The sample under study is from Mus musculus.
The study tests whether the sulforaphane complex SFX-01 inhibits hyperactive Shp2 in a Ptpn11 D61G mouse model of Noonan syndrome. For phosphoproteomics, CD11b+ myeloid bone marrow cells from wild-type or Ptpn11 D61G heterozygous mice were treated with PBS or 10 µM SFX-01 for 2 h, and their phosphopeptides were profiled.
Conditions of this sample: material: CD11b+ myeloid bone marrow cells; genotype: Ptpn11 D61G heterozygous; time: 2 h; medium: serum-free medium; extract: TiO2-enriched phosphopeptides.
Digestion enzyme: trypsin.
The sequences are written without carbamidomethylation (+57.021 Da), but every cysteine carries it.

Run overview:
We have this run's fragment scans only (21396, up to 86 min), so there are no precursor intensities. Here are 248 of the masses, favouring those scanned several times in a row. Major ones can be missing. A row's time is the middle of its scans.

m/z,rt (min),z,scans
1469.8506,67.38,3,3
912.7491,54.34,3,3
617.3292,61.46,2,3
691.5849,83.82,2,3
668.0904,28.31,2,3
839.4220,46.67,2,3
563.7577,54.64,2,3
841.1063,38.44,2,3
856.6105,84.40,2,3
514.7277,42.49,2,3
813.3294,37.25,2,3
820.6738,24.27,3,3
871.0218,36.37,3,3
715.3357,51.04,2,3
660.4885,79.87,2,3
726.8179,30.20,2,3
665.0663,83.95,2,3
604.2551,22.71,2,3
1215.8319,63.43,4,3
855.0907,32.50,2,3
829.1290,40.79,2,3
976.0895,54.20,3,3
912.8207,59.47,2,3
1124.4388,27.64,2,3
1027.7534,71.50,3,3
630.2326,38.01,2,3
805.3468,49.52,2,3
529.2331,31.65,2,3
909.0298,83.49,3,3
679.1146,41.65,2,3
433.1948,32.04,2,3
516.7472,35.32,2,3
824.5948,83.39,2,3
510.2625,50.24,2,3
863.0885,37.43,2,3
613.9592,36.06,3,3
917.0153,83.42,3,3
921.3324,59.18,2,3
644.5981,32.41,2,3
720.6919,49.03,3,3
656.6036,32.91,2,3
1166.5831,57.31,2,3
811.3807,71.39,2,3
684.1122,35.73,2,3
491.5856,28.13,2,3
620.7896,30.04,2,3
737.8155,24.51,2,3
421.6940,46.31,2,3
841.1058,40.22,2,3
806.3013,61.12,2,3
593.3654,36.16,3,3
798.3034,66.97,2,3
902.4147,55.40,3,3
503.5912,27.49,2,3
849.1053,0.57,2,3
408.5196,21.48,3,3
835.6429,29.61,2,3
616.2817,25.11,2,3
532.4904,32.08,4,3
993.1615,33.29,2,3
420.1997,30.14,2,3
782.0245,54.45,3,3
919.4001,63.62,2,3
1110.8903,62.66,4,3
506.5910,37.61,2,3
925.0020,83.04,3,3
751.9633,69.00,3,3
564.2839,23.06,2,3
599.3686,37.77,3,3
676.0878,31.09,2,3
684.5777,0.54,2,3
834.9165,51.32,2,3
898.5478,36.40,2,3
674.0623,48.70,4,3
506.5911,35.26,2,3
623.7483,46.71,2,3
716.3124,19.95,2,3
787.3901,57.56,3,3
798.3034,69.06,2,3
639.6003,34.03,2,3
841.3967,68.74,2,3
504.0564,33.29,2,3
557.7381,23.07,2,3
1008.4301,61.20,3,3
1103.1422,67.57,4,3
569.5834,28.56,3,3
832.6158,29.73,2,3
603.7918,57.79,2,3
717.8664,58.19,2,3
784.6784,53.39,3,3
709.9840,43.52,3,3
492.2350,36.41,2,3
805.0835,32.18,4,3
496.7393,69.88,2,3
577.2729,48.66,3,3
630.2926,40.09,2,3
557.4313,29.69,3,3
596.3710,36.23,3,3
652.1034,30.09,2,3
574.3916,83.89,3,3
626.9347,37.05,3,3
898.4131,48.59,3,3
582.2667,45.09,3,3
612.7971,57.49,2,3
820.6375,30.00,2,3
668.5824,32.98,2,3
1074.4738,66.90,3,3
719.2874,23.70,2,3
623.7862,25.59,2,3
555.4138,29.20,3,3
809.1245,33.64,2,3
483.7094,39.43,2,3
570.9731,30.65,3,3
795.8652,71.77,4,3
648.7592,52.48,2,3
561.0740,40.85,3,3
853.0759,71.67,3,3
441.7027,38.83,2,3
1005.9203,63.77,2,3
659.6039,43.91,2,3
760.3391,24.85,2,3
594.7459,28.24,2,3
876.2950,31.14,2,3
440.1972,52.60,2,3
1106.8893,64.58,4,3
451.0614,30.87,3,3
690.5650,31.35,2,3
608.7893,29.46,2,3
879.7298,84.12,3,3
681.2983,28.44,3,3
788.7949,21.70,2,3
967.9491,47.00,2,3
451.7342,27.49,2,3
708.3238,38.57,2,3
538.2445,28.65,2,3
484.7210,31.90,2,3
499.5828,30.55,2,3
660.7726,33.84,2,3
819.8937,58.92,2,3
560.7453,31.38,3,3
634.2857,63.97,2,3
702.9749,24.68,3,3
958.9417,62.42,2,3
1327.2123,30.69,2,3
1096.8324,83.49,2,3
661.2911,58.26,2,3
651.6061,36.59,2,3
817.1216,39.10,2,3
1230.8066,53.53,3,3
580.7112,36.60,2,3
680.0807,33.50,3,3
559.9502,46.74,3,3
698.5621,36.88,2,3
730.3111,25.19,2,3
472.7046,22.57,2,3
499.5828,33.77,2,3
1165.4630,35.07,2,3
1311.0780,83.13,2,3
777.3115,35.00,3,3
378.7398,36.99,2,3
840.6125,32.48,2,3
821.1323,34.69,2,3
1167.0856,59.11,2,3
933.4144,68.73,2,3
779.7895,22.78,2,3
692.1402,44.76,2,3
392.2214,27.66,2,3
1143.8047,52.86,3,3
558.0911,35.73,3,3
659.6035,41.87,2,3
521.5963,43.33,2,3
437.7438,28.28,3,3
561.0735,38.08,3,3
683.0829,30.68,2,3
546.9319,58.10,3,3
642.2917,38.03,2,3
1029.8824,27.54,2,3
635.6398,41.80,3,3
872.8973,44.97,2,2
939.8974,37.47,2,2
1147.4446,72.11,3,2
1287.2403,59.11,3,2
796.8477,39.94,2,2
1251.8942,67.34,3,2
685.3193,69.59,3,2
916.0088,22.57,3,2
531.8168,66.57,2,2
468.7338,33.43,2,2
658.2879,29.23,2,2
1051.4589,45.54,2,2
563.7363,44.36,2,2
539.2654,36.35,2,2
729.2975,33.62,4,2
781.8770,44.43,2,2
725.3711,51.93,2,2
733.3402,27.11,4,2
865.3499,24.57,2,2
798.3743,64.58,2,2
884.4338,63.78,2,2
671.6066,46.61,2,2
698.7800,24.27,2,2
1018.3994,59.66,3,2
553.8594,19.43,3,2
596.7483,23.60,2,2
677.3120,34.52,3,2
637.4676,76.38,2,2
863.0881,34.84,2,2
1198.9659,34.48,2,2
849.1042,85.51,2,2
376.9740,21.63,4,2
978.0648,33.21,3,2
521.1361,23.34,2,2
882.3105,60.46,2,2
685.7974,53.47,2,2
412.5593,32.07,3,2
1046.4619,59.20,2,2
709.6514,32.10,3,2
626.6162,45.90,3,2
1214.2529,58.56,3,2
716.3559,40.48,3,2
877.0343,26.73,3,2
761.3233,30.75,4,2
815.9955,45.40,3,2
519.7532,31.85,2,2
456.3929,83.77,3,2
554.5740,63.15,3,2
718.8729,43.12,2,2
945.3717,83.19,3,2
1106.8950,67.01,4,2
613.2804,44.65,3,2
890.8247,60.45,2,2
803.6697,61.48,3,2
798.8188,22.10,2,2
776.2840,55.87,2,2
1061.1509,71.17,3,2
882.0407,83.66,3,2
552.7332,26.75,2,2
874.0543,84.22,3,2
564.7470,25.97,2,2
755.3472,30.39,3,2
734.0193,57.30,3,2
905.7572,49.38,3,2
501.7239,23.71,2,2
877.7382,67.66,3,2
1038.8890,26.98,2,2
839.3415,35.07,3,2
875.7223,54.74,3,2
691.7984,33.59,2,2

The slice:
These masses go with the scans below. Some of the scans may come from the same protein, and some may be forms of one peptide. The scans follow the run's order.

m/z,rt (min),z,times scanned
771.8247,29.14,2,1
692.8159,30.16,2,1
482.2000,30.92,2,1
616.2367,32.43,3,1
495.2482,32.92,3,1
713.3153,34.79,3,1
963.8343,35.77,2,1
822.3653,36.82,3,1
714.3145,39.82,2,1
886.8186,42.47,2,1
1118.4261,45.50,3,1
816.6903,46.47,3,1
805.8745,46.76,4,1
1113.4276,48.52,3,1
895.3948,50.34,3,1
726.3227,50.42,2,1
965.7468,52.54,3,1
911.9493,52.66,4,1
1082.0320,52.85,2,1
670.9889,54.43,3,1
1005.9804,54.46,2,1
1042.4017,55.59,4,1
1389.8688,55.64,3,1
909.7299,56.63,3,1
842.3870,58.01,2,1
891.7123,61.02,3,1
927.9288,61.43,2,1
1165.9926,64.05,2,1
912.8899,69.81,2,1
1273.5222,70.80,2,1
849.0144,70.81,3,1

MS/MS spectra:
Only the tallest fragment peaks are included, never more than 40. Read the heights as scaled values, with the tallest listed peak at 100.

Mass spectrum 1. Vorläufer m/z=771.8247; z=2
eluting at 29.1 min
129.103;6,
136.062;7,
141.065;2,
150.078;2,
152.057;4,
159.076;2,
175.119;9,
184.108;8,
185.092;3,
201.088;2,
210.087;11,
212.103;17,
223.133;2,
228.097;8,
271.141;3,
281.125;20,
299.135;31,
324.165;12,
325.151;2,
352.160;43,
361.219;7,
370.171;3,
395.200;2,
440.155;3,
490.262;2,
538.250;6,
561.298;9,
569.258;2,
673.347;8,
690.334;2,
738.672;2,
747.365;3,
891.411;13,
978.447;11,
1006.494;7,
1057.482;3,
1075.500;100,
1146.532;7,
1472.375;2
Labelled peaks:
175.12 → y1 +R
361.22 → y3 +SV
490.26 → y4 +E
561.30 → y5 +A
690.33 → y6 +E
747.37 → y7 +G
891.41 → y9 +GS
978.45 → y10 +S
1075.50 → y11 +P
538.25 → y11++
1146.53 → y12 +A
159.08 → b2 +AS
1057.48 → y11-H2O
141.07 → b2-H2O
228.10 → b3-H3PO4
299.14 → b4-H3PO4
370.17 → b5-H3PO4
185.09 → internal-PS
201.09 → internal-EA
Peptide call: ASS[+79.9663]AAPSGSGEAESVR [0.90]; else AS[+79.9663]SAAPSGSGEAESVR [0.10]
Positional isomers that this scan does not fully resolve.
Protein: Pantothenate kinase 2, mitochondrial (Pank2, Q7M753)

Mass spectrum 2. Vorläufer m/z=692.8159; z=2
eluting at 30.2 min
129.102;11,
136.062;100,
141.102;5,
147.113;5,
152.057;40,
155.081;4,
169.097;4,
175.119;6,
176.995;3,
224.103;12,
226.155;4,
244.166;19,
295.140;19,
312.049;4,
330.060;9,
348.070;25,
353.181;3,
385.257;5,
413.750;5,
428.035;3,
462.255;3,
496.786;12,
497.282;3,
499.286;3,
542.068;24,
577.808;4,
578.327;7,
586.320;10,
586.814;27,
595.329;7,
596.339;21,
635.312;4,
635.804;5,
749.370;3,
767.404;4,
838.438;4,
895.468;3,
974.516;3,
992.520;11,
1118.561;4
Labelled peaks:
147.11 → y1 +K
244.17 → y2 +P
499.29 → y5 +PGT
596.34 → y6 +P
767.40 → y8 +GN
838.44 → y9 +A
895.47 → y10 +G
992.52 → y11 +P
169.10 → b2 +AP
129.10 → y1-H2O
226.16 → y2-H2O
578.33 → y6-H2O
1118.56 → y13-H3PO4
295.14 → b4-H3PO4
141.10 → a2
353.18 → internal-PPGT
Peptide call: APGS[+79.9663]PGAGNPPGTPK [0.99]
Protein: Zinc finger protein 608 (Znf608, Q56A10)

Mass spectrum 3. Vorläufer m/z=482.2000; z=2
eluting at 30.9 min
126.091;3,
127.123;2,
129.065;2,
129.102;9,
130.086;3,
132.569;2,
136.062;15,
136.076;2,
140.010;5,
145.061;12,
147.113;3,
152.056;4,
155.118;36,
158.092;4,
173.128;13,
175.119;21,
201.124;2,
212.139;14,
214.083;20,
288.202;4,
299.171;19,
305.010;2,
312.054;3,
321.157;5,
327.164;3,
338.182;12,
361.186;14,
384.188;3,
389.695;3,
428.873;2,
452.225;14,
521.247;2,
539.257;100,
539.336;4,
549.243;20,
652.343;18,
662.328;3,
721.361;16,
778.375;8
Labelled peaks:
175.12 → y1 +R
338.18 → y2 +Y
452.23 → y3 +N
539.26 → y4 +S
652.34 → y5 +I
145.06 → b2 +SG
158.09 → y1-NH3
321.16 → y2-NH3
521.25 → y4-H2O
721.36 → y6-H3PO4
361.19 → y6-H3PO4++
389.70 → y7-H3PO4++
214.08 → b3-H3PO4
327.16 → b4-H3PO4
173.13 → internal-IS-CO
201.12 → internal-IS
136.08 → Y immonium
Peptide call: SGS[+79.9663]ISNYR [0.99]
Protein: 5'-AMP-activated protein kinase catalytic subunit alpha-1 (Prkaa1, Q5EG47)

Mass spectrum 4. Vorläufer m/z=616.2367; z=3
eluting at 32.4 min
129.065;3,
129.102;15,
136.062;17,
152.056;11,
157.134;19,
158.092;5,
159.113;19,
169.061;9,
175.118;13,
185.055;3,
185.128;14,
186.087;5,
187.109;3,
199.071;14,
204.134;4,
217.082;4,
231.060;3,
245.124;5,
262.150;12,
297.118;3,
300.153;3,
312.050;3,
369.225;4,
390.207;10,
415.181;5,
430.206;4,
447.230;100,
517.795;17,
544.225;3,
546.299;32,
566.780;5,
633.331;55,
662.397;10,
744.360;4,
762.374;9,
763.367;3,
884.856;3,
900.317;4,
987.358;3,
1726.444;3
Labelled peaks:
175.12 → y1 +R
262.15 → y2 +S
390.21 → y3 +Q
447.23 → y4 +G
546.30 → y5 +V
633.33 → y6 +S
762.37 → y7 +E
185.13 → b2 +LA
300.15 → b3 +D
415.18 → b4 +D
544.23 → b5 +E
158.09 → y1-NH3
245.12 → y2-NH3
430.21 → y4-NH3
744.36 → y7-H2O
900.32 → b9-H3PO4
987.36 → b10-H3PO4
157.13 → a2
159.11 → internal-SV-CO
186.09 → internal-GQ
187.11 → internal-SV
199.07 → internal-SE-H2O
217.08 → internal-SE
231.06 → internal-DD
Peptide call: LADDEGDS[+79.9663]DSESVGQSR [0.80]; else LADDEGDSDS[+79.9663]ESVGQSR [0.15]
Positional isomers that this scan does not fully resolve.
Protein: Tyrosine-protein kinase BAZ1B (Baz1b, Q9Z277)

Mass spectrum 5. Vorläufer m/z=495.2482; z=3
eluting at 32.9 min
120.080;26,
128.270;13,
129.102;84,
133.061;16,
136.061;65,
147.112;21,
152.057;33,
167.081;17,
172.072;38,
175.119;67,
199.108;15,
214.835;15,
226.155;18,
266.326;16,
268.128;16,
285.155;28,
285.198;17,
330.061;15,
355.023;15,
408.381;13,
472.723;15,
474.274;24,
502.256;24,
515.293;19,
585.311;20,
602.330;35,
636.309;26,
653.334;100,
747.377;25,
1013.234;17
Labelled peaks:
147.11 → y1 +K
515.29 → y4 +PDR
226.16 → b2 +KP
474.27 → b4 +TF
602.33 → b5 +Q
129.10 → y1-H2O
585.31 → b5-NH3
120.08 → F immonium
Peptide call: KPTFQLSS[+79.9663]PDRK [0.55]; else KPTFQLS[+79.9663]SPDRK [0.30]
Positional isomers that this scan does not fully resolve.
Protein: Deoxynucleotidyltransferase terminal-interacting protein 2 (Dnttip2, Q8R2M2)

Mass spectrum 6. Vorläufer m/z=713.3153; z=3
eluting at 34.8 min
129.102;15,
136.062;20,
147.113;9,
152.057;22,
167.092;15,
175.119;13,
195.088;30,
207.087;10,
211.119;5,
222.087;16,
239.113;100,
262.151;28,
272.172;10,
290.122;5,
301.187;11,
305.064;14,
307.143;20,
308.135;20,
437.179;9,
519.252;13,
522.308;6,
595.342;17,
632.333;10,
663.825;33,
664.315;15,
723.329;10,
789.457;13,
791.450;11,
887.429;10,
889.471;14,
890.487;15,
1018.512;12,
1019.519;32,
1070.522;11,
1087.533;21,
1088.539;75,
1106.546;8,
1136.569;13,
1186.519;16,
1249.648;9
Labelled peaks:
147.11 → y1 +K
307.14 → y2 +C
723.33 → y6
305.06 → b2 +HS[+79.9663]
129.10 → y1-H2O
290.12 → y2-NH3
207.09 → b2-H3PO4
Peptide call: HS[+79.9663]PIKEEPCGSISETVCK [0.60]
Protein: Male-specific lethal 1 homolog (Msl1, Q6PDM1), if the peptide is right

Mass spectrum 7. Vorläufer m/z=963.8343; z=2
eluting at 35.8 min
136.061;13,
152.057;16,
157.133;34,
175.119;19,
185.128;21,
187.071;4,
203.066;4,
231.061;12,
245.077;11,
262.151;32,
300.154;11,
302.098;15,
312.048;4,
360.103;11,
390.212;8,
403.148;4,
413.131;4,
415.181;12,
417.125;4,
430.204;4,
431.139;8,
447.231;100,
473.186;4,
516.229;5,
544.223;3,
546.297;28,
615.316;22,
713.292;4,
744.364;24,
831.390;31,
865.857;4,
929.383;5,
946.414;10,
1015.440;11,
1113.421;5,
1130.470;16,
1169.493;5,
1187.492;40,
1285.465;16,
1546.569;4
Labelled peaks:
175.12 → y1 +R
262.15 → y2 +S
390.21 → y3 +Q
447.23 → y4 +G
546.30 → y5 +V
713.29 → y6 +S[+79.9663]
929.38 → y8 +SE
185.13 → b2 +LA
300.15 → b3 +D
415.18 → b4 +D
544.22 → b5 +E
430.20 → y4-NH3
615.32 → y6-H3PO4
744.36 → y7-H3PO4
831.39 → y8-H3PO4
946.41 → y9-H3PO4
1113.42 → y10-H3PO4
1285.47 → y12-H3PO4
157.13 → a2
516.23 → a5
187.07 → internal-AD
203.07 → internal-DS
231.06 → internal-DD
245.08 → internal-DE
302.10 → internal-ADD
360.10 → internal-DDE
417.13 → internal-DDEG
431.14 → internal-ADDE
Peptide call: LADDEGDS[+79.9663]DSES[+79.9663]VGQSR [0.95]
Protein: Tyrosine-protein kinase BAZ1B (Baz1b, Q9Z277)

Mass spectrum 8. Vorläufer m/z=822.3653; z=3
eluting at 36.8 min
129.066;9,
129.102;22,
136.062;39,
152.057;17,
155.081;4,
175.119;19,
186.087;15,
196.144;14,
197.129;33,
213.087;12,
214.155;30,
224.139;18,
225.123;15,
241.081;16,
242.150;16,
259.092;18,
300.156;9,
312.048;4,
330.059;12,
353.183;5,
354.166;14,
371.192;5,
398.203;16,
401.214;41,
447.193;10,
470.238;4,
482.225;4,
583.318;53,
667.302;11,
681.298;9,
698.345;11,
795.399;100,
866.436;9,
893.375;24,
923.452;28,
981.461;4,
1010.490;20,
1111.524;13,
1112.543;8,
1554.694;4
Labelled peaks:
175.12 → y1 +R
401.21 → y3 +PE
681.30 → y5 +LS[+79.9663]
893.38 → y7 +PD
447.19 → y7++
242.15 → b2 +QL
371.19 → b3 +E
470.24 → y4-H3PO4
583.32 → y5-H3PO4
698.35 → y6-H3PO4
866.44 → y8-H3PO4
923.45 → y9-H3PO4
1010.49 → y10-H3PO4
224.14 → b2-H2O
225.12 → b2-NH3
353.18 → b3-H2O
354.17 → b3-NH3
482.23 → b4-H2O
667.30 → b6-H2O
795.40 → b7-H2O
398.20 → b7-H2O++
981.46 → b9-NH3
1554.69 → b15-H2O
214.16 → a2
129.07 → internal-GA
186.09 → internal-GQ
213.09 → internal-PD
241.08 → internal-EE-H2O
259.09 → internal-EE
Peptide call: QLEEGQKGQEETSGAPDLS[+79.9663]PER [0.99]
Protein: Apolipoprotein B receptor (Apobr, Q8VBT6)

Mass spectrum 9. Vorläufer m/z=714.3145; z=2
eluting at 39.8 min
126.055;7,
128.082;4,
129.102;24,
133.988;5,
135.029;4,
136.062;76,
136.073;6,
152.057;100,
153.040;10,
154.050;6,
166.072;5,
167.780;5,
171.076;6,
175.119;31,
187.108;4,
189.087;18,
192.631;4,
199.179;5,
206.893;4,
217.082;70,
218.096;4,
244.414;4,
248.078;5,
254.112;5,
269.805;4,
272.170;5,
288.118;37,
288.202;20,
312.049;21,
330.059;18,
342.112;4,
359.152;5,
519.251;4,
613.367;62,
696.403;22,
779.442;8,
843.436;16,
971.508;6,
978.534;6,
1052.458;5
Labelled peaks:
175.12 → y1 +R
288.20 → y2 +L
613.37 → y5 +PEV
217.08 → b2 +SE
288.12 → b3 +A
359.15 → b4 +A
696.40 → y6-H3PO4
843.44 → y7-H3PO4
189.09 → a2
Peptide call: SEAAQM[+15.9949]T[+79.9663]PEVLR [0.98]
Protein: Apolipoprotein B receptor (Apobr, Q8VBT6)

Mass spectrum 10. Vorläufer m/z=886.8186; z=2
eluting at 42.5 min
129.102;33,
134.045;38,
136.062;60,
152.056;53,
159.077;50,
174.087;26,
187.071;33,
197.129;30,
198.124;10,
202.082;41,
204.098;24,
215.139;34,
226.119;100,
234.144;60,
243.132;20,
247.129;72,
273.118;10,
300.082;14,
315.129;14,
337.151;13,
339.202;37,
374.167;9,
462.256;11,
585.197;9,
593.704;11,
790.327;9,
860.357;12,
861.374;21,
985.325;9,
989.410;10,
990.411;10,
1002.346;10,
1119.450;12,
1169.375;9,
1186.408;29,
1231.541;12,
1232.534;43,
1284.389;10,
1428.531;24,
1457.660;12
Labelled peaks:
134.05 → y1 +D
247.13 → y2 +I
202.08 → b2 +NS
273.12 → b3 +A
374.17 → b4 +T
1002.35 → b9
1284.39 → b11 +S[+79.9663]D
985.33 → b9-NH3
1186.41 → b11-H3PO4
593.70 → b11-H3PO4++
1428.53 → b13-H3PO4
174.09 → a2
Peptide call: NSATCHSEDS[+79.9663]DLEID [0.75]; else NSATCHS[+79.9663]EDSDLEID [0.25]
Positional isomers that this scan does not fully resolve.
Protein: Phosducin-like protein (Pdcl, Q9DBX2)

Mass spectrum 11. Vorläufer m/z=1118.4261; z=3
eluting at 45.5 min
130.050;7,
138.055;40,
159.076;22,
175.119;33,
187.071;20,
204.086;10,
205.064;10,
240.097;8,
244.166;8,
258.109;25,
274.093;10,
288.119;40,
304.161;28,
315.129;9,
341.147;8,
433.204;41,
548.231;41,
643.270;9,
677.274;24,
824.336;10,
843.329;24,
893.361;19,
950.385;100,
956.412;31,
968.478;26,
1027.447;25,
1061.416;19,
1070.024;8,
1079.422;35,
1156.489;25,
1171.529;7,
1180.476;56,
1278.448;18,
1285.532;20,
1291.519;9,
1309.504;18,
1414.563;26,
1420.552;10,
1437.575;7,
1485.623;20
Labelled peaks:
175.12 → y1 +R
304.16 → y2 +E
433.20 → y3 +E
548.23 → y4 +D
677.27 → y5 +E
824.34 → y6 +F
1278.45 → y10
159.08 → b2 +TG
288.12 → b3 +E
843.33 → b8
956.41 → b9 +I
1027.45 → b10 +A
1156.49 → b11 +E
1285.53 → b12 +E
643.27 → b12++
1485.62 → b14 +EA
893.36 → y7-H3PO4
950.39 → y8-H3PO4
1079.42 → y9-H3PO4
1180.48 → y10-H3PO4
1309.50 → y11-H3PO4
1437.58 → y12-H3PO4
187.07 → internal-GE
205.06 → internal-M[+15.9949]G
240.10 → internal-EQ-H2O
258.11 → internal-EQ
315.13 → internal-GEQ
Peptide call: TGEMTEGHIAEEEAM[+15.9949]GEQETEGS[+79.9663]FEDEER [0.99]
Protein: Apolipoprotein B receptor (Apobr, Q8VBT6)

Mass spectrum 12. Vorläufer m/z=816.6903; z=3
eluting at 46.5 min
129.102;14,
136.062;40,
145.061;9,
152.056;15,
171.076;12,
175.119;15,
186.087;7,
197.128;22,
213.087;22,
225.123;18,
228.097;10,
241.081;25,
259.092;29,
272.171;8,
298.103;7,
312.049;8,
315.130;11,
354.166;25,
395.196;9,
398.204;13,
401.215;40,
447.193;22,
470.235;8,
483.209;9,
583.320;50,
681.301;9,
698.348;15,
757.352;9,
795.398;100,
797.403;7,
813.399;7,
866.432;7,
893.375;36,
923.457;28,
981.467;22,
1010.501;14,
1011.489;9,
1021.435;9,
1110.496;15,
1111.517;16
Relative to scan 8, this peptide measures about 17.03 Da lighter. The peaks in common include that scan's y1, y3, y5, y7 and y7++. Moved by the same mass: that scan's b2 to 225.12, b3 to 354.17.
Labelled peaks:
175.12 → y1 +R
401.22 → y3 +PE
681.30 → y5 +LS[+79.9663]
893.38 → y7 +PD
447.19 → y7++
1021.44 → y9 +GA
225.12 → b2 +[-17.0265]-QL
354.17 → b3 +E
483.21 → b4 +E
981.47 → b9
1110.50 → b10 +E
470.24 → y4-H3PO4
583.32 → y5-H3PO4
698.35 → y6-H3PO4
795.40 → y7-H3PO4
398.20 → y7-H3PO4++
866.43 → y8-H3PO4
923.46 → y9-H3PO4
1010.50 → y10-H3PO4
197.13 → a2
145.06 → internal-SG
186.09 → internal-GQ
213.09 → internal-PD
241.08 → internal-EE-H2O
259.09 → internal-EE
315.13 → internal-EGQ
Peptide call: [-17.0265]-QLEEGQKGQEETSGAPDLS[+79.9663]PER [0.99]
Protein: Apolipoprotein B receptor (Apobr, Q8VBT6)

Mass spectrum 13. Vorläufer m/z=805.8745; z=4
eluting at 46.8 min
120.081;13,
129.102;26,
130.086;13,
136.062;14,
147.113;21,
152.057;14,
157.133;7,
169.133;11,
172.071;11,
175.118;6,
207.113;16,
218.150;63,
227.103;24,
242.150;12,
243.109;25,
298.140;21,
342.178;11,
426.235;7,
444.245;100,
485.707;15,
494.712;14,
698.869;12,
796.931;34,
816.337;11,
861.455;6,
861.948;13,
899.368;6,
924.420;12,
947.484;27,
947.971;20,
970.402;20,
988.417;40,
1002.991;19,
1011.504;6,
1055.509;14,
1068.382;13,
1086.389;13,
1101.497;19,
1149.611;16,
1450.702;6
Labelled peaks:
147.11 → y1 +K
218.15 → y2 +A
444.25 → y4 +PE
698.87 → y12++
796.93 → y14++ +PV
861.46 → y15++ +E
947.48 → y17++ +GD
1011.50 → y18++ +Q
1086.39 → b9
129.10 → y1-H2O
130.09 → y1-NH3
426.24 → y4-H2O
1002.99 → y18-NH3++
816.34 → b7-H3PO4
988.42 → b9-H3PO4
1068.38 → b9-H2O
494.71 → b9-H3PO4++
1101.50 → b10-H3PO4
207.11 → a2
227.10 → internal-EP
242.15 → internal-IQ
298.14 → internal-PEA
120.08 → F immonium
Peptide call: SFS[+79.9663]M[+15.9949]HDLTAIQGDEPVGHRPYQTLPEAK [0.50]; else S[+79.9663]FSM[+15.9949]HDLTAIQGDEPVGHRPYQTLPEAK [0.40]
Positional isomers that this scan does not fully resolve.
Protein: Receptor expression-enhancing protein 3 (Reep3, Q99KK1)

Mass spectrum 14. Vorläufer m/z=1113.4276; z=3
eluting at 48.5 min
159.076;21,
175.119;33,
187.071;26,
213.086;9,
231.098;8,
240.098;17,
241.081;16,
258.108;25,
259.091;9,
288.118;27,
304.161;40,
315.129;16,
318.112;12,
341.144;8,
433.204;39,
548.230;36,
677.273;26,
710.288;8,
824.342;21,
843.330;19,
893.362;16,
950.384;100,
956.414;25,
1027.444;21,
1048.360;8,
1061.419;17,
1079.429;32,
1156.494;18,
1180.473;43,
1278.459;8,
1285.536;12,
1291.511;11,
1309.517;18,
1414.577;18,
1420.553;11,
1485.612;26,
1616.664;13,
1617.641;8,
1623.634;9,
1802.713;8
Labelled peaks:
175.12 → y1 +R
304.16 → y2 +E
433.20 → y3 +E
548.23 → y4 +D
677.27 → y5 +E
824.34 → y6 +F
1048.36 → y8 +GS[+79.9663]
1278.46 → y10 +TE
159.08 → b2 +TG
288.12 → b3 +E
843.33 → b8
956.41 → b9 +I
1027.44 → b10 +A
1156.49 → b11 +E
1285.54 → b12 +E
1414.58 → b13 +E
1485.61 → b14 +A
1616.66 → b15 +M
1802.71 → b17 +GE
893.36 → y7-H3PO4
950.38 → y8-H3PO4
1079.43 → y9-H3PO4
1180.47 → y10-H3PO4
1309.52 → y11-H3PO4
1623.63 → y14-H3PO4
187.07 → internal-GE
213.09 → internal-TE-H2O
231.10 → internal-TE
240.10 → internal-EQ-H2O
241.08 → internal-EE-H2O
258.11 → internal-EQ
259.09 → internal-EE
315.13 → internal-GEQ
318.11 → internal-GEM
Peptide call: TGEMTEGHIAEEEAMGEQETEGS[+79.9663]FEDEER isolated at M+1 [0.99]
Protein: Apolipoprotein B receptor (Apobr, Q8VBT6)

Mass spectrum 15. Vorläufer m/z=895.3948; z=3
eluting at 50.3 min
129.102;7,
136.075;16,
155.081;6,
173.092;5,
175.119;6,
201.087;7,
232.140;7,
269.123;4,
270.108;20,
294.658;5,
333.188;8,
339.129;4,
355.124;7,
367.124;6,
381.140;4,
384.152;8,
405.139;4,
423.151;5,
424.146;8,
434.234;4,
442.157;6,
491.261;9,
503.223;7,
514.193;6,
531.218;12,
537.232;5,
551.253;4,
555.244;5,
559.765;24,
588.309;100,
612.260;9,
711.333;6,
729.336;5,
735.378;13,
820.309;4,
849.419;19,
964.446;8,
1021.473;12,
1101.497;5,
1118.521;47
Labelled peaks:
175.12 → y1 +R
232.14 → y2 +G
333.19 → y3 +T
434.23 → y4 +T
491.26 → y5 +G
588.31 → y6 +P
294.66 → y6++
735.38 → y7 +F
849.42 → y8 +N
964.45 → y9 +D
1021.47 → y10 +G
1118.52 → y11 +P
559.77 → y11++
729.34 → b8
1101.50 → y11-NH3
551.25 → y11-NH3++
355.12 → b4-H2O
442.16 → b5-H2O
555.24 → b6-H2O
612.26 → b7-H2O
711.33 → b8-H2O
155.08 → internal-PG
270.11 → internal-DPG
384.15 → internal-PGDN
423.15 → internal-YGSD
531.22 → internal-PGDNF
136.08 → Y immonium
Peptide call: EGADSLGVQGTEYGSDPGDNFPGTTGR [0.90]
Protein: Apolipoprotein B receptor (Apobr, Q8VBT6)

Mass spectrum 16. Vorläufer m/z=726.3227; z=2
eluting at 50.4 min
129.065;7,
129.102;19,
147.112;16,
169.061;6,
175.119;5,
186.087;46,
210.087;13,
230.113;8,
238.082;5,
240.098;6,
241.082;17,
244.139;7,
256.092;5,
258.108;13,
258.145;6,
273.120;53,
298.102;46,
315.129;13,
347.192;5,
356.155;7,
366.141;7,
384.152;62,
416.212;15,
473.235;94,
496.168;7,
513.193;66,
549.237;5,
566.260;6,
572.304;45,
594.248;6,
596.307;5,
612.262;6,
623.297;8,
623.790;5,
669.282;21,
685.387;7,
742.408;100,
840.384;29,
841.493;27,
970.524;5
Labelled peaks:
147.11 → y1 +K
347.19 → y3 +AE
840.38 → y8
256.09 → b3 +[-17.0265]-QSG
384.15 → b4 +Q
513.19 → b5 +E
612.26 → b6 +V
669.28 → b7 +G
129.10 → y1-H2O
258.15 → y2-H2O
416.21 → y4-H3PO4
473.24 → y5-H3PO4
572.30 → y6-H3PO4
685.39 → y7-H3PO4
742.41 → y8-H3PO4
970.52 → y10-H3PO4
238.08 → b3-H2O
366.14 → b4-H2O
496.17 → b5-NH3
594.25 → b6-H2O
356.16 → a4
186.09 → internal-GQ
230.11 → internal-QE-CO
240.10 → internal-QE-H2O
258.11 → internal-QE
273.12 → internal-SGQ
315.13 → internal-GQE
Peptide call: [-17.0265]-QSGQEVGLVGS[+79.9663]AEK [0.99]
Protein: Apolipoprotein B receptor (Apobr, Q8VBT6)

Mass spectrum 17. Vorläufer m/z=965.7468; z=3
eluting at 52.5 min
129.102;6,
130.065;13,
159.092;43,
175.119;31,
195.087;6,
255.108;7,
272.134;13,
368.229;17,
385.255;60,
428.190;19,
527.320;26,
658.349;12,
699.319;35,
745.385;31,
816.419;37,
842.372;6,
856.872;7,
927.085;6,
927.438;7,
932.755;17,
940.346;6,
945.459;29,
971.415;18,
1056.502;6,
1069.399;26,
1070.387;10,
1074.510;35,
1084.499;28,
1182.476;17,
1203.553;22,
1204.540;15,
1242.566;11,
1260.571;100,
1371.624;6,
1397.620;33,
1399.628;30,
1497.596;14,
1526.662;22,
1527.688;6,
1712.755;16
Labelled peaks:
175.12 → y1 +R
385.26 → y3 +PL
658.35 → y6 +SGE
745.39 → y7 +S
816.42 → y8 +A
945.46 → y9 +E
1074.51 → y10 +E
1203.55 → y11 +E
1260.57 → y12 +G
1397.62 → y13 +H
699.32 → y13++
1526.66 → y14 +E
1712.76 → y15 +W
856.87 → y15++
272.13 → b2 +DR
940.35 → b8
1069.40 → b9 +E
1182.48 → b10 +I
1497.60 → b12 +WE
368.23 → y3-NH3
927.44 → y9-H2O
1056.50 → y10-H2O
1242.57 → y12-H2O
255.11 → b2-NH3
428.19 → b4-H3PO4
842.37 → b8-H3PO4
971.42 → b9-H3PO4
1084.50 → b10-H3PO4
1399.63 → b12-H3PO4
932.76 → precursor-H3PO4+++
195.09 → internal-HG
159.09 → W immonium
Peptide call: DRSS[+79.9663]NTAQEIWEHGEEEASSGEPLR isolated at M+1 [0.50]; else DRS[+79.9663]SNTAQEIWEHGEEEASSGEPLR isolated at M+1 [0.35]; else DRSSNT[+79.9663]AQEIWEHGEEEASSGEPLR isolated at M+1 [0.15]
Positional isomers that this scan does not fully resolve.
Protein: Apolipoprotein B receptor (Apobr, Q8VBT6)

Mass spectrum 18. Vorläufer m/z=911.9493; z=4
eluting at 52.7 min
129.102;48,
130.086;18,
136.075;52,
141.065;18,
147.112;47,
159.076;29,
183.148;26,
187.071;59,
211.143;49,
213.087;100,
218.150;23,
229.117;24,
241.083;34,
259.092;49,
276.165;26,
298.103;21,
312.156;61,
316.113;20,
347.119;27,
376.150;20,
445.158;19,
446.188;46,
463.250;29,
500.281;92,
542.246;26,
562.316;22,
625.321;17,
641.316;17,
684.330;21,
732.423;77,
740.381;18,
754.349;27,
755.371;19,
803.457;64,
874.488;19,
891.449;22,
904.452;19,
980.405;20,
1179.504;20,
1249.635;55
Labelled peaks:
147.11 → y1 +K
463.25 → y4 +STQ
562.32 → y5 +V
732.42 → y7 +GL
803.46 → y8 +A
874.49 → y9 +A
1249.64 → y12 +PDY
625.32 → y12++
129.10 → y1-H2O
130.09 → y1-NH3
312.16 → b3-H3PO4
542.25 → b5-H3PO4
641.32 → b6-H3PO4
740.38 → b7-H3PO4
891.45 → b16-H3PO4++
376.15 → internal-PDY
136.08 → Y immonium
Peptide call: T[+79.9663]LDTEVVEKPTKEETVVENATPDYAAGLVSTQK isolated at M+2 [0.80]; else TLDT[+79.9663]EVVEKPTKEETVVENATPDYAAGLVSTQK isolated at M+2 [0.05]
Positional isomers that this scan does not fully resolve.
Protein: Negative elongation factor A (Nelfa, Q8BG30)

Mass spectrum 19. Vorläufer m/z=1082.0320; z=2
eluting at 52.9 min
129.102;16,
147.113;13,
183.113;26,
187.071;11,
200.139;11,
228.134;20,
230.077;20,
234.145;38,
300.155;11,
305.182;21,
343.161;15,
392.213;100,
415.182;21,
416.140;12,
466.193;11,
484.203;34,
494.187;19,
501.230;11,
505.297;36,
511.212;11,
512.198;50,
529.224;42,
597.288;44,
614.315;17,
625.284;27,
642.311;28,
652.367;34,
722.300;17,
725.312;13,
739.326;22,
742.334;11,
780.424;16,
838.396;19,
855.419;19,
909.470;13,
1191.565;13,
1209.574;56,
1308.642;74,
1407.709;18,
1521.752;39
Labelled peaks:
147.11 → y1 +K
234.15 → y2 +S
305.18 → y3 +A
392.21 → y4 +S
505.30 → y5 +I
652.37 → y6 +F
780.42 → y7 +Q
909.47 → y8 +E
1209.57 → y11 +EGN
1308.64 → y12 +V
1407.71 → y13 +V
1521.75 → y14 +N
300.16 → b3 +LGE
415.18 → b4 +D
529.22 → b5 +N
642.31 → b6 +I
855.42 → b8 +NV
129.10 → y1-H2O
1191.57 → y11-H2O
511.21 → b5-H2O
512.20 → b5-NH3
625.28 → b6-NH3
739.33 → b7-NH3
838.40 → b8-NH3
501.23 → a5
614.32 → a6
187.07 → internal-GE
200.14 → internal-NI-CO
228.13 → internal-NI
230.08 → internal-DN
343.16 → internal-DNI
416.14 → internal-GEDN
Peptide call: LGEDNINVVEGNEQFISASK [0.99]
Protein: Serine protease 1 (PRSS1, P00760, Bos taurus), a common contaminant

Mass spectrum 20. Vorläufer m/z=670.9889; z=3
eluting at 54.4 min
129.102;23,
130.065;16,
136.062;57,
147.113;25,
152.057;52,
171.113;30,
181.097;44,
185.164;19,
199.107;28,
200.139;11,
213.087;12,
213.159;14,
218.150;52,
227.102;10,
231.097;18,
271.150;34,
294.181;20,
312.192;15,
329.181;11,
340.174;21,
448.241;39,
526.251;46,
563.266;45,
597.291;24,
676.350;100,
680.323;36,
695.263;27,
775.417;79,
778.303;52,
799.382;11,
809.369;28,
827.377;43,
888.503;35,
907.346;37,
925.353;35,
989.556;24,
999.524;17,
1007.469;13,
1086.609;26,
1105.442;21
Labelled peaks:
147.11 → y1 +K
218.15 → y2 +A
448.24 → y4 +TE
563.27 → y5 +D
676.35 → y6 +L
775.42 → y7 +V
888.50 → y8 +L
989.56 → y9 +T
1086.61 → y10 +P
271.15 → b2 +RN
695.26 → b5 +S[+79.9663]WA
925.35 → b7 +TE
129.10 → y1-H2O
200.14 → y2-H2O
329.18 → y3-H2O
340.17 → b3-H3PO4
526.25 → b4-H3PO4
597.29 → b5-H3PO4
778.30 → b6-H2O
827.38 → b7-H3PO4
907.35 → b7-H2O
1105.44 → b9-H2O
171.11 → internal-PT-CO
181.10 → internal-PT-H2O
185.16 → internal-LV-CO
199.11 → internal-PT
213.09 → internal-TE-H2O
213.16 → internal-LV
227.10 → internal-EP
231.10 → internal-TE
294.18 → internal-PTL-H2O
312.19 → internal-PTL
Peptide call: RNS[+79.9663]WATEPTLVLDTEAK [0.99]
Protein: Apolipoprotein B receptor (Apobr, Q8VBT6)

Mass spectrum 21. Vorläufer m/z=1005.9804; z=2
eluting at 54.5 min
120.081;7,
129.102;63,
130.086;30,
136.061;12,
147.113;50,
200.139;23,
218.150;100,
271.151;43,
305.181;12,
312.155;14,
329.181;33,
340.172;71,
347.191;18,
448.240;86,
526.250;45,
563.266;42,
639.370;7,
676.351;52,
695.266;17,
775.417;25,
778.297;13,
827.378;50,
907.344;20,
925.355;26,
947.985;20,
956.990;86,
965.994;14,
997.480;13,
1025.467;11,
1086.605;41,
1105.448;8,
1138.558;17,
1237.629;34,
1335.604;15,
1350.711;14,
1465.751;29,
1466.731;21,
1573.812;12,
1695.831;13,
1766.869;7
The same neutral mass as scan 20, in a different charge state and at about the same time. Shared peaks include scan 20's b7, y1, y2, y4, y5, y6, y7 and y10.
Labelled peaks:
147.11 → y1 +K
218.15 → y2 +A
347.19 → y3 +E
448.24 → y4 +T
563.27 → y5 +D
676.35 → y6 +L
775.42 → y7 +V
1086.61 → y10 +PTL
1573.81 → y14
271.15 → b2 +RN
695.27 → b5 +S[+79.9663]WA
925.36 → b7 +TE
1335.60 → b11
129.10 → y1-H2O
130.09 → y1-NH3
200.14 → y2-H2O
329.18 → y3-H2O
340.17 → b3-H3PO4
526.25 → b4-H3PO4
778.30 → b6-H2O
827.38 → b7-H3PO4
907.34 → b7-H2O
1105.45 → b9-H2O
1138.56 → b10-H3PO4
1237.63 → b11-H3PO4
1350.71 → b12-H3PO4
1465.75 → b13-H3PO4
1695.83 → b15-H3PO4
1766.87 → b16-H3PO4
956.99 → precursor-H3PO4++
639.37 → internal-PTLVLD
Peptide call: RNS[+79.9663]WATEPTLVLDTEAK [0.99]
Protein: Apolipoprotein B receptor (Apobr, Q8VBT6)

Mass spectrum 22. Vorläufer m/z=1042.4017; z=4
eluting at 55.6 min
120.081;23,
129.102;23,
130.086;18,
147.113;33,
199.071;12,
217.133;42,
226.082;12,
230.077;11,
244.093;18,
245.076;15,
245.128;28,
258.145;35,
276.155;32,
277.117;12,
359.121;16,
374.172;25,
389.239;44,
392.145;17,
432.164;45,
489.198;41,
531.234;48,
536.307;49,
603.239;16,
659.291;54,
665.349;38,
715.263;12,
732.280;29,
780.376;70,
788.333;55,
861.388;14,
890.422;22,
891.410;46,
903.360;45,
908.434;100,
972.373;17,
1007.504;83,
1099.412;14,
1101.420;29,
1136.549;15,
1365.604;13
Labelled peaks:
147.11 → y1 +K
276.16 → y2 +E
389.24 → y3 +L
536.31 → y4 +F
665.35 → y5 +E
780.38 → y6 +D
908.43 → y7 +Q
1007.50 → y8 +V
1136.55 → y9 +E
1365.60 → y11 +DN
432.16 → b3 +RCD
531.23 → b4 +V
659.29 → b5 +Q
788.33 → b6 +E
903.36 → b7 +D
129.10 → y1-H2O
130.09 → y1-NH3
258.15 → y2-H2O
890.42 → y7-H2O
891.41 → y7-NH3
1101.42 → b9-H3PO4
217.13 → internal-PF-CO
226.08 → internal-NE-H2O
230.08 → internal-DN
244.09 → internal-NE
245.08 → internal-ED
245.13 → internal-PF
277.12 → internal-FE
359.12 → internal-EDN
374.17 → internal-PFE
392.15 → internal-FED
489.20 → internal-PFED
603.24 → internal-PFEDN
732.28 → internal-PFEDNE
120.08 → F immonium
Peptide call: RCDVQEDS[+79.9663]EGS[+79.9663]ETDDNKDSTPFEDNEVQDEFLEK [0.30]; else RCDVQEDS[+79.9663]EGSETDDNKDST[+79.9663]PFEDNEVQDEFLEK [0.25]; else RCDVQEDS[+79.9663]EGSETDDNKDS[+79.9663]TPFEDNEVQDEFLEK [0.15]; else RCDVQEDS[+79.9663]EGSET[+79.9663]DDNKDSTPFEDNEVQDEFLEK [0.05]
Positional isomers that this scan does not fully resolve.
Protein: Tyrosine-protein kinase BAZ1B (Baz1b, Q9Z277), if the peptide is right

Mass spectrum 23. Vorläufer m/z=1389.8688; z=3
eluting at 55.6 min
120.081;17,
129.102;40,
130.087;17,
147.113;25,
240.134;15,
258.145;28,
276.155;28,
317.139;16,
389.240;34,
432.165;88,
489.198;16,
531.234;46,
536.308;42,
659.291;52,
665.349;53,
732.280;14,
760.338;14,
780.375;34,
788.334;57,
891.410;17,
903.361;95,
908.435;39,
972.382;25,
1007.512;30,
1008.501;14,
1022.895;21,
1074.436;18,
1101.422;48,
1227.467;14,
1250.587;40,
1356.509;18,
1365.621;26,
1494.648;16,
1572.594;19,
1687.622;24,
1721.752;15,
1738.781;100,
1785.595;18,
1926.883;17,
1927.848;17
Labelled peaks:
147.11 → y1 +K
276.16 → y2 +E
389.24 → y3 +L
536.31 → y4 +F
665.35 → y5 +E
780.38 → y6 +D
908.44 → y7 +Q
1007.51 → y8 +V
1250.59 → y10 +NE
1365.62 → y11 +D
1494.65 → y12 +E
1738.78 → y14 +PF
317.14 → b2 +RC
432.17 → b3 +D
531.23 → b4 +V
659.29 → b5 +Q
788.33 → b6 +E
903.36 → b7 +D
129.10 → y1-H2O
130.09 → y1-NH3
258.15 → y2-H2O
891.41 → y7-NH3
1721.75 → y14-NH3
972.38 → b8-H3PO4
1101.42 → b9-H3PO4
1785.60 → b15-H3PO4
760.34 → a6
489.20 → internal-PFED
732.28 → internal-PFEDNE
120.08 → F immonium
Peptide call: RCDVQEDS[+79.9663]EGS[+79.9663]ETDDNKDSTPFEDNEVQDEFLEK isolated at M+1 [0.55]; else RCDVQEDS[+79.9663]EGSET[+79.9663]DDNKDSTPFEDNEVQDEFLEK isolated at M+1 [0.20]; else RCDVQEDS[+79.9663]EGSETDDNKDST[+79.9663]PFEDNEVQDEFLEK isolated at M+1 [0.10]; else RCDVQEDS[+79.9663]EGSETDDNKDS[+79.9663]TPFEDNEVQDEFLEK isolated at M+1 [0.05]
Positional isomers that this scan does not fully resolve.
Protein: Tyrosine-protein kinase BAZ1B (Baz1b, Q9Z277)

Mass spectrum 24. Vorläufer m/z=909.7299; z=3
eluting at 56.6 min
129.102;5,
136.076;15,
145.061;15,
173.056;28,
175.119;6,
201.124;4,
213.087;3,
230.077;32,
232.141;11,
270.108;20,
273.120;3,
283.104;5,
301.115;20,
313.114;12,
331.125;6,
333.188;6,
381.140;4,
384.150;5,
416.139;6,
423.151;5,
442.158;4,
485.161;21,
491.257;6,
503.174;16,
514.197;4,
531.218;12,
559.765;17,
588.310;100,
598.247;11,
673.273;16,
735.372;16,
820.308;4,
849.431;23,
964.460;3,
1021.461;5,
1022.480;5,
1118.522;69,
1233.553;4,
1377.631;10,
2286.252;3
Relative to scan 15, the neutral mass is about 43.01 Da heavier. Shared peaks include scan 15's y2, y3, y5, y6, y7, y10, y11 and y11++.
Labelled peaks:
175.12 → y1 +R
232.14 → y2 +G
333.19 → y3 +T
491.26 → y5 +GT
588.31 → y6 +P
735.37 → y7 +F
1021.46 → y10 +GDN
1118.52 → y11 +P
559.77 → y11++
1233.55 → y12 +D
173.06 → b1 +[+43.0058]-E
230.08 → b2 +G
301.12 → b3 +A
416.14 → b4 +D
503.17 → b5 +S
673.27 → b7 +LG
283.10 → b3-H2O
485.16 → b5-H2O
598.25 → b6-H2O
145.06 → a1
273.12 → a3
201.12 → internal-SL
213.09 → internal-DP
270.11 → internal-DPG
331.13 → internal-GADS
384.15 → internal-PGDN
423.15 → internal-YGSD
531.22 → internal-PGDNF
136.08 → Y immonium
Peptide call: [+43.0058]-EGADSLGVQGTEYGSDPGDNFPGTTGR [0.90]
Protein: Apolipoprotein B receptor (Apobr, Q8VBT6)

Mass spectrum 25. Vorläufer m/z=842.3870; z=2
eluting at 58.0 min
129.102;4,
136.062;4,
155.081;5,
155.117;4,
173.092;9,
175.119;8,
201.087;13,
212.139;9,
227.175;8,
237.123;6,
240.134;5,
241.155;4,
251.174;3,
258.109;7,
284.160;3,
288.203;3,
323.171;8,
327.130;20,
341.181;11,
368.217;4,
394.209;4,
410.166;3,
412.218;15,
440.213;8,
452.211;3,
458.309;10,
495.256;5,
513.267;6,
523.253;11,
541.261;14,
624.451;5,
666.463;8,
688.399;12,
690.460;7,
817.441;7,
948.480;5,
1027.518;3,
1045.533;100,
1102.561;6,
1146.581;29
Labelled peaks:
175.12 → y1 +R
288.20 → y2 +L
458.31 → y4 +GL
688.40 → y6 +TE
817.44 → y7 +E
948.48 → y8 +M
1045.53 → y9 +P
1146.58 → y10 +T
201.09 → b2 +AE
258.11 → b3 +G
1027.52 → y9-H2O
327.13 → b4-H3PO4
440.21 → b5-H3PO4
541.26 → b6-H3PO4
173.09 → a2
227.18 → internal-LL
Peptide call: AEGS[+79.9663]ITPMETEGLLR [0.99]
Protein: Apolipoprotein B receptor (Apobr, Q8VBT6)

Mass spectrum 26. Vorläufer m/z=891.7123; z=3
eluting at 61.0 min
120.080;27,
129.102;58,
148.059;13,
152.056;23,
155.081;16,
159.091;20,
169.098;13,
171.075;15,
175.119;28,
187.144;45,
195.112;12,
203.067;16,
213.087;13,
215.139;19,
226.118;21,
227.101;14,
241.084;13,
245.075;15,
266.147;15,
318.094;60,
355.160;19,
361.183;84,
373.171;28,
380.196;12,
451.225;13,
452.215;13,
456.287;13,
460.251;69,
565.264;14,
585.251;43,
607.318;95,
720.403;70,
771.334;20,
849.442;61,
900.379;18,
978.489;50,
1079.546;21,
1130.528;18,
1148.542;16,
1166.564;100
Labelled peaks:
175.12 → y1 +R
361.18 → y3 +GE
460.25 → y4 +V
607.32 → y5 +F
720.40 → y6 +L
849.44 → y7 +E
978.49 → y8 +E
1079.55 → y9 +T
1166.56 → y10 +S
373.17 → b3 +KDE
585.25 → b5 +PD
771.33 → b6 +W
900.38 → b7 +E
226.12 → b2-H2O
227.10 → b2-NH3
355.16 → b3-H2O
452.22 → b4-H2O
213.09 → internal-PD
245.08 → internal-DE
120.08 → F immonium
159.09 → W immonium
Peptide call: KDEPDWEDS[+79.9663]PEVSTEELFVGER [0.99]
Protein: Apolipoprotein B receptor (Apobr, Q8VBT6)

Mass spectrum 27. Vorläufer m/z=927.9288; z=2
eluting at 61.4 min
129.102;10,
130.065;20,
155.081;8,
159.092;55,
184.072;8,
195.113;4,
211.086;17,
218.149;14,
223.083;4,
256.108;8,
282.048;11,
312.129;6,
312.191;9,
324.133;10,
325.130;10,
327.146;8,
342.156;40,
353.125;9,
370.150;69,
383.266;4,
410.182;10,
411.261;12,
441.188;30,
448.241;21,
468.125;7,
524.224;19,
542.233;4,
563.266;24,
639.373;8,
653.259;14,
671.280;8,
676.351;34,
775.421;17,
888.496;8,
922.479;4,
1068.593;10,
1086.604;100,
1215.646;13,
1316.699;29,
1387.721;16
Compared with scan 20, the neutral mass is about 156.10 Da lighter. The peaks in common include scan 20's y2, y4, y5, y6, y7, y8 and y10.
Labelled peaks:
218.15 → y2 +AK
448.24 → y4 +TE
563.27 → y5 +D
676.35 → y6 +L
775.42 → y7 +V
888.50 → y8 +L
1086.60 → y10 +PT
1215.65 → y11 +E
1316.70 → y12 +T
1387.72 → y13 +A
282.05 → b2 +NS[+79.9663]
468.13 → b3 +W
129.10 → y1-H2O
1068.59 → y10-H2O
184.07 → b2-H3PO4
370.15 → b3-H3PO4
441.19 → b4-H3PO4
542.23 → b5-H3PO4
671.28 → b6-H3PO4
312.19 → internal-PTL
411.26 → internal-PTLV
639.37 → internal-PTLVLD
159.09 → W immonium
Peptide call: NS[+79.9663]WATEPTLVLDTEAK [0.99]
Protein: Apolipoprotein B receptor (Apobr, Q8VBT6)

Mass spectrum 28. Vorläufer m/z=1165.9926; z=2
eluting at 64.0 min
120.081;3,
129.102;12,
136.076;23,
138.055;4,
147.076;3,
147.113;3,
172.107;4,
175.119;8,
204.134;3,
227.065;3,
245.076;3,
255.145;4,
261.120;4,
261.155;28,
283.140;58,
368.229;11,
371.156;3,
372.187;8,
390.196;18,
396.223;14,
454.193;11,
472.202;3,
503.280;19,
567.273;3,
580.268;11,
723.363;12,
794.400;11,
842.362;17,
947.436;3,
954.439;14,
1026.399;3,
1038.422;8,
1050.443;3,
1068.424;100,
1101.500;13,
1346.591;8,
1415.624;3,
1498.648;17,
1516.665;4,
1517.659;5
Labelled peaks:
147.11 → y1 +K
204.13 → y2 +G
261.16 → y3 +G
390.20 → y4 +E
503.28 → y5 +L
723.36 → y7 +GY
794.40 → y8 +A
954.44 → y9 +C
1101.50 → y10 +F
1346.59 → y12 +NM
129.10 → y1-H2O
372.19 → y4-H2O
1516.67 → y14-H3PO4
283.14 → internal-PGQ
396.22 → internal-PGQI
120.08 → F immonium
136.08 → Y immonium
1517.66 → y14-H3PO4 iso1
Peptide call: SAYPGQITS[+79.9663]NMFCAGYLEGGK [0.75]; else SAYPGQIT[+79.9663]SNMFCAGYLEGGK [0.15]
Positional isomers that this scan does not fully resolve.
Protein: Serine protease 1 (PRSS1, P00760, Bos taurus), a common contaminant

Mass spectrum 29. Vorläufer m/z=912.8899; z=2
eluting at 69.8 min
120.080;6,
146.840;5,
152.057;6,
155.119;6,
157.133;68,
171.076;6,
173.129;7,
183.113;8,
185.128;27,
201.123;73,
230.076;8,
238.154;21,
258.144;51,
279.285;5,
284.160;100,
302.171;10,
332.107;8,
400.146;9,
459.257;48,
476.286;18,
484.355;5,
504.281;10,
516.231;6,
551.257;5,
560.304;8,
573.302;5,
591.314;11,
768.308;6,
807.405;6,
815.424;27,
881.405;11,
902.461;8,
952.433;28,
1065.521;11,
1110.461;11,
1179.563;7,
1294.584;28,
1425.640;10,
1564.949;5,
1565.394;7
Labelled peaks:
400.15 → y3 +TS[+79.9663]I
185.13 → b2 +AI
516.23 → b5 +SDE
881.41 → b8 +LDH
952.43 → b9 +A
1065.52 → b10 +L
1179.56 → b11 +N
1294.58 → b12 +D
1425.64 → b13 +M
201.12 → y2-H3PO4
302.17 → y3-H3PO4
768.31 → y13-H2O++
157.13 → a2
230.08 → internal-ND
332.11 → internal-SDE
Peptide call: AISDELDHALNDMTS[+79.9663]I [0.90]; else AISDELDHALNDMT[+79.9663]SI [0.05]
Positional isomers that this scan does not fully resolve.
Protein: Tropomyosin alpha-3 chain (Tpm3, P21107)

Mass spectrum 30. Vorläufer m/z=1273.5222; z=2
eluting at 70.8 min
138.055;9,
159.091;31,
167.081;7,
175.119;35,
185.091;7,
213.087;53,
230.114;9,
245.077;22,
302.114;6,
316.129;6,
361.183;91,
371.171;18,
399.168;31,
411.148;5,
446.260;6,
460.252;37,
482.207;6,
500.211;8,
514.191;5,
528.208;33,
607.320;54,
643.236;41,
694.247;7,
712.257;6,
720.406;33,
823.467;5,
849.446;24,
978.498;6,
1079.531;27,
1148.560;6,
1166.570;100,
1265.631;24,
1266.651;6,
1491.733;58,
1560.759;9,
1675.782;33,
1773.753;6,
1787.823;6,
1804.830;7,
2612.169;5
Labelled peaks:
175.12 → y1 +R
361.18 → y3 +GE
460.25 → y4 +V
607.32 → y5 +F
720.41 → y6 +L
849.45 → y7 +E
978.50 → y8 +E
1079.53 → y9 +T
1166.57 → y10 +S
1265.63 → y11 +V
1491.73 → y13 +PE
1773.75 → y15 +DS[+79.9663]
245.08 → b2 +DE
643.24 → b5 +PDW
1148.56 → y10-H2O
1560.76 → y14-H3PO4
1675.78 → y15-H3PO4
1804.83 → y16-H3PO4
185.09 → internal-PD-CO
213.09 → internal-PD
302.11 → internal-DW
316.13 → internal-WE
399.17 → internal-PDW
528.21 → internal-EPDW
159.09 → W immonium
Peptide call: DEPDWEDS[+79.9663]PEVSTEELFVGER isolated at M+1 [0.99]
Protein: Apolipoprotein B receptor (Apobr, Q8VBT6)

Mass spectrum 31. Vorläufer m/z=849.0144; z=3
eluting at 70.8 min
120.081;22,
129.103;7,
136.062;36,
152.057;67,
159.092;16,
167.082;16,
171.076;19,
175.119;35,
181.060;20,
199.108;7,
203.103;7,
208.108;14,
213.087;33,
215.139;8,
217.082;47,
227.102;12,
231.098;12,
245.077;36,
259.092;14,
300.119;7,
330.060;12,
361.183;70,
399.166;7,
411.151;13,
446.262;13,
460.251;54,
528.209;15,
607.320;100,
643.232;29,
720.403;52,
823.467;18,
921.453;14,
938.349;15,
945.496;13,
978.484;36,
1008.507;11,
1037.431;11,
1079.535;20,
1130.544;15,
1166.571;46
Relative to scan 26, the neutral mass is about 128.09 Da lighter. Recurring here: that scan's y1, y3, y4, y5, y6, y8, y9 and y10. Moved by the same mass: scan 26's b3 to 245.08 (b2 here), b6 to 643.23 (b5 here).
Labelled peaks:
175.12 → y1 +R
361.18 → y3 +GE
460.25 → y4 +V
607.32 → y5 +F
720.40 → y6 +L
978.48 → y8 +EE
1079.54 → y9 +T
1166.57 → y10 +S
245.08 → b2 +DE
643.23 → b5 +PDW
217.08 → a2
199.11 → internal-EP-CO
203.10 → internal-TE-CO
213.09 → internal-PD
227.10 → internal-EP
231.10 → internal-TE
259.09 → internal-EE
399.17 → internal-PDW
528.21 → internal-EPDW
120.08 → F immonium
159.09 → W immonium
Peptide call: DEPDWEDS[+79.9663]PEVSTEELFVGER [0.98]
Protein: Apolipoprotein B receptor (Apobr, Q8VBT6)

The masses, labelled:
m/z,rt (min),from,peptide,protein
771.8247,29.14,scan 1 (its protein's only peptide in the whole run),ASS[+79.9663]AAPSGSGEAESVR (site uncertain),Pank2 (rests on one peptide)
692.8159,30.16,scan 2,APGS[+79.9663]PGAGNPPGTPK,Znf608
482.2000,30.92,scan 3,SGS[+79.9663]ISNYR,Prkaa1
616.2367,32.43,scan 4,LADDEGDS[+79.9663]DSESVGQSR (site uncertain),Baz1b
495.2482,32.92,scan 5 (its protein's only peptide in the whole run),KPTFQLSS[+79.9663]PDRK (site uncertain),Dnttip2 (rests on one peptide)
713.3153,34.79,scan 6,HS[+79.9663]PIKEEPCGSISETVCK (uncertain),"Msl1, if the peptide is right"
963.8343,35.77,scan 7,LADDEGDS[+79.9663]DSES[+79.9663]VGQSR,Baz1b
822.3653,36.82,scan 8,QLEEGQKGQEETSGAPDLS[+79.9663]PER,Apobr
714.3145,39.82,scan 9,SEAAQM[+15.9949]T[+79.9663]PEVLR,Apobr
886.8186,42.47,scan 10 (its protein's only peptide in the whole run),NSATCHSEDS[+79.9663]DLEID (site uncertain),Pdcl (rests on one peptide)
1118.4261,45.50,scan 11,TGEMTEGHIAEEEAM[+15.9949]GEQETEGS[+79.9663]FEDEER,Apobr
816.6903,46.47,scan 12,[-17.0265]-QLEEGQKGQEETSGAPDLS[+79.9663]PER,Apobr
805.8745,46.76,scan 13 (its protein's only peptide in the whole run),SFS[+79.9663]M[+15.9949]HDLTAIQGDEPVGHRPYQTLPEAK (site uncertain),Reep3 (rests on one peptide)
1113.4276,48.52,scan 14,TGEMTEGHIAEEEAMGEQETEGS[+79.9663]FEDEER isolated at M+1,Apobr
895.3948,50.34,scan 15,EGADSLGVQGTEYGSDPGDNFPGTTGR,Apobr
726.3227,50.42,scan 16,[-17.0265]-QSGQEVGLVGS[+79.9663]AEK,Apobr
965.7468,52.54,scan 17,DRSS[+79.9663]NTAQEIWEHGEEEASSGEPLR isolated at M+1 (site uncertain),Apobr
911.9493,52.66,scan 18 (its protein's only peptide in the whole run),T[+79.9663]LDTEVVEKPTKEETVVENATPDYAAGLVSTQK isolated at M+2 (site uncertain),Nelfa (rests on one peptide)
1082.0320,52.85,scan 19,LGEDNINVVEGNEQFISASK,"PRSS1 of Bos taurus, a contaminant"
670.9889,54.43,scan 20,RNS[+79.9663]WATEPTLVLDTEAK,Apobr
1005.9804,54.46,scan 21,RNS[+79.9663]WATEPTLVLDTEAK,Apobr
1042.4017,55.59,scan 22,RCDVQEDS[+79.9663]EGS[+79.9663]ETDDNKDSTPFEDNEVQDEFLEK (only a guess),"Baz1b, if the peptide is right"
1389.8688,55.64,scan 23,RCDVQEDS[+79.9663]EGS[+79.9663]ETDDNKDSTPFEDNEVQDEFLEK isolated at M+1 (site uncertain),Baz1b
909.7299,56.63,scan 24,[+43.0058]-EGADSLGVQGTEYGSDPGDNFPGTTGR,Apobr
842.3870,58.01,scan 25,AEGS[+79.9663]ITPMETEGLLR,Apobr
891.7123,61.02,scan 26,KDEPDWEDS[+79.9663]PEVSTEELFVGER,Apobr
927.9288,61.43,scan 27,NS[+79.9663]WATEPTLVLDTEAK,Apobr
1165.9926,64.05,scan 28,SAYPGQITS[+79.9663]NMFCAGYLEGGK (site uncertain),"PRSS1 of Bos taurus, a contaminant"
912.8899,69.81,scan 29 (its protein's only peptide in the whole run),AISDELDHALNDMTS[+79.9663]I (site uncertain),Tpm3 (rests on one peptide)
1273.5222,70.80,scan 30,DEPDWEDS[+79.9663]PEVSTEELFVGER isolated at M+1,Apobr
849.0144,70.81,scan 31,DEPDWEDS[+79.9663]PEVSTEELFVGER,Apobr

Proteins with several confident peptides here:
- Scans 4, 7 and 23: 2 peptides of Tyrosine-protein kinase BAZ1B (Baz1b, Q9Z277). These scans cover residues 699-732 and 1457-1473 of its 1479 residues. Scan 22 may belong here too.
- Scans 8, 9, 11, 12, 14, 15, 16, 17, 20, 21, 24, 25, 26, 27, 30 and 31: 11 peptides of Apolipoprotein B receptor (Apobr, Q8VBT6). These scans cover residues 141-165, 280-306, 342-370, 396-445, 466-487, 689-702 and 746-760 of its 942 residues.
- Scans 19 and 28: 2 peptides of Serine protease 1 (PRSS1, P00760, Bos taurus), a common contaminant. These scans cover residues 73-92 and 173-193 of its 246 residues.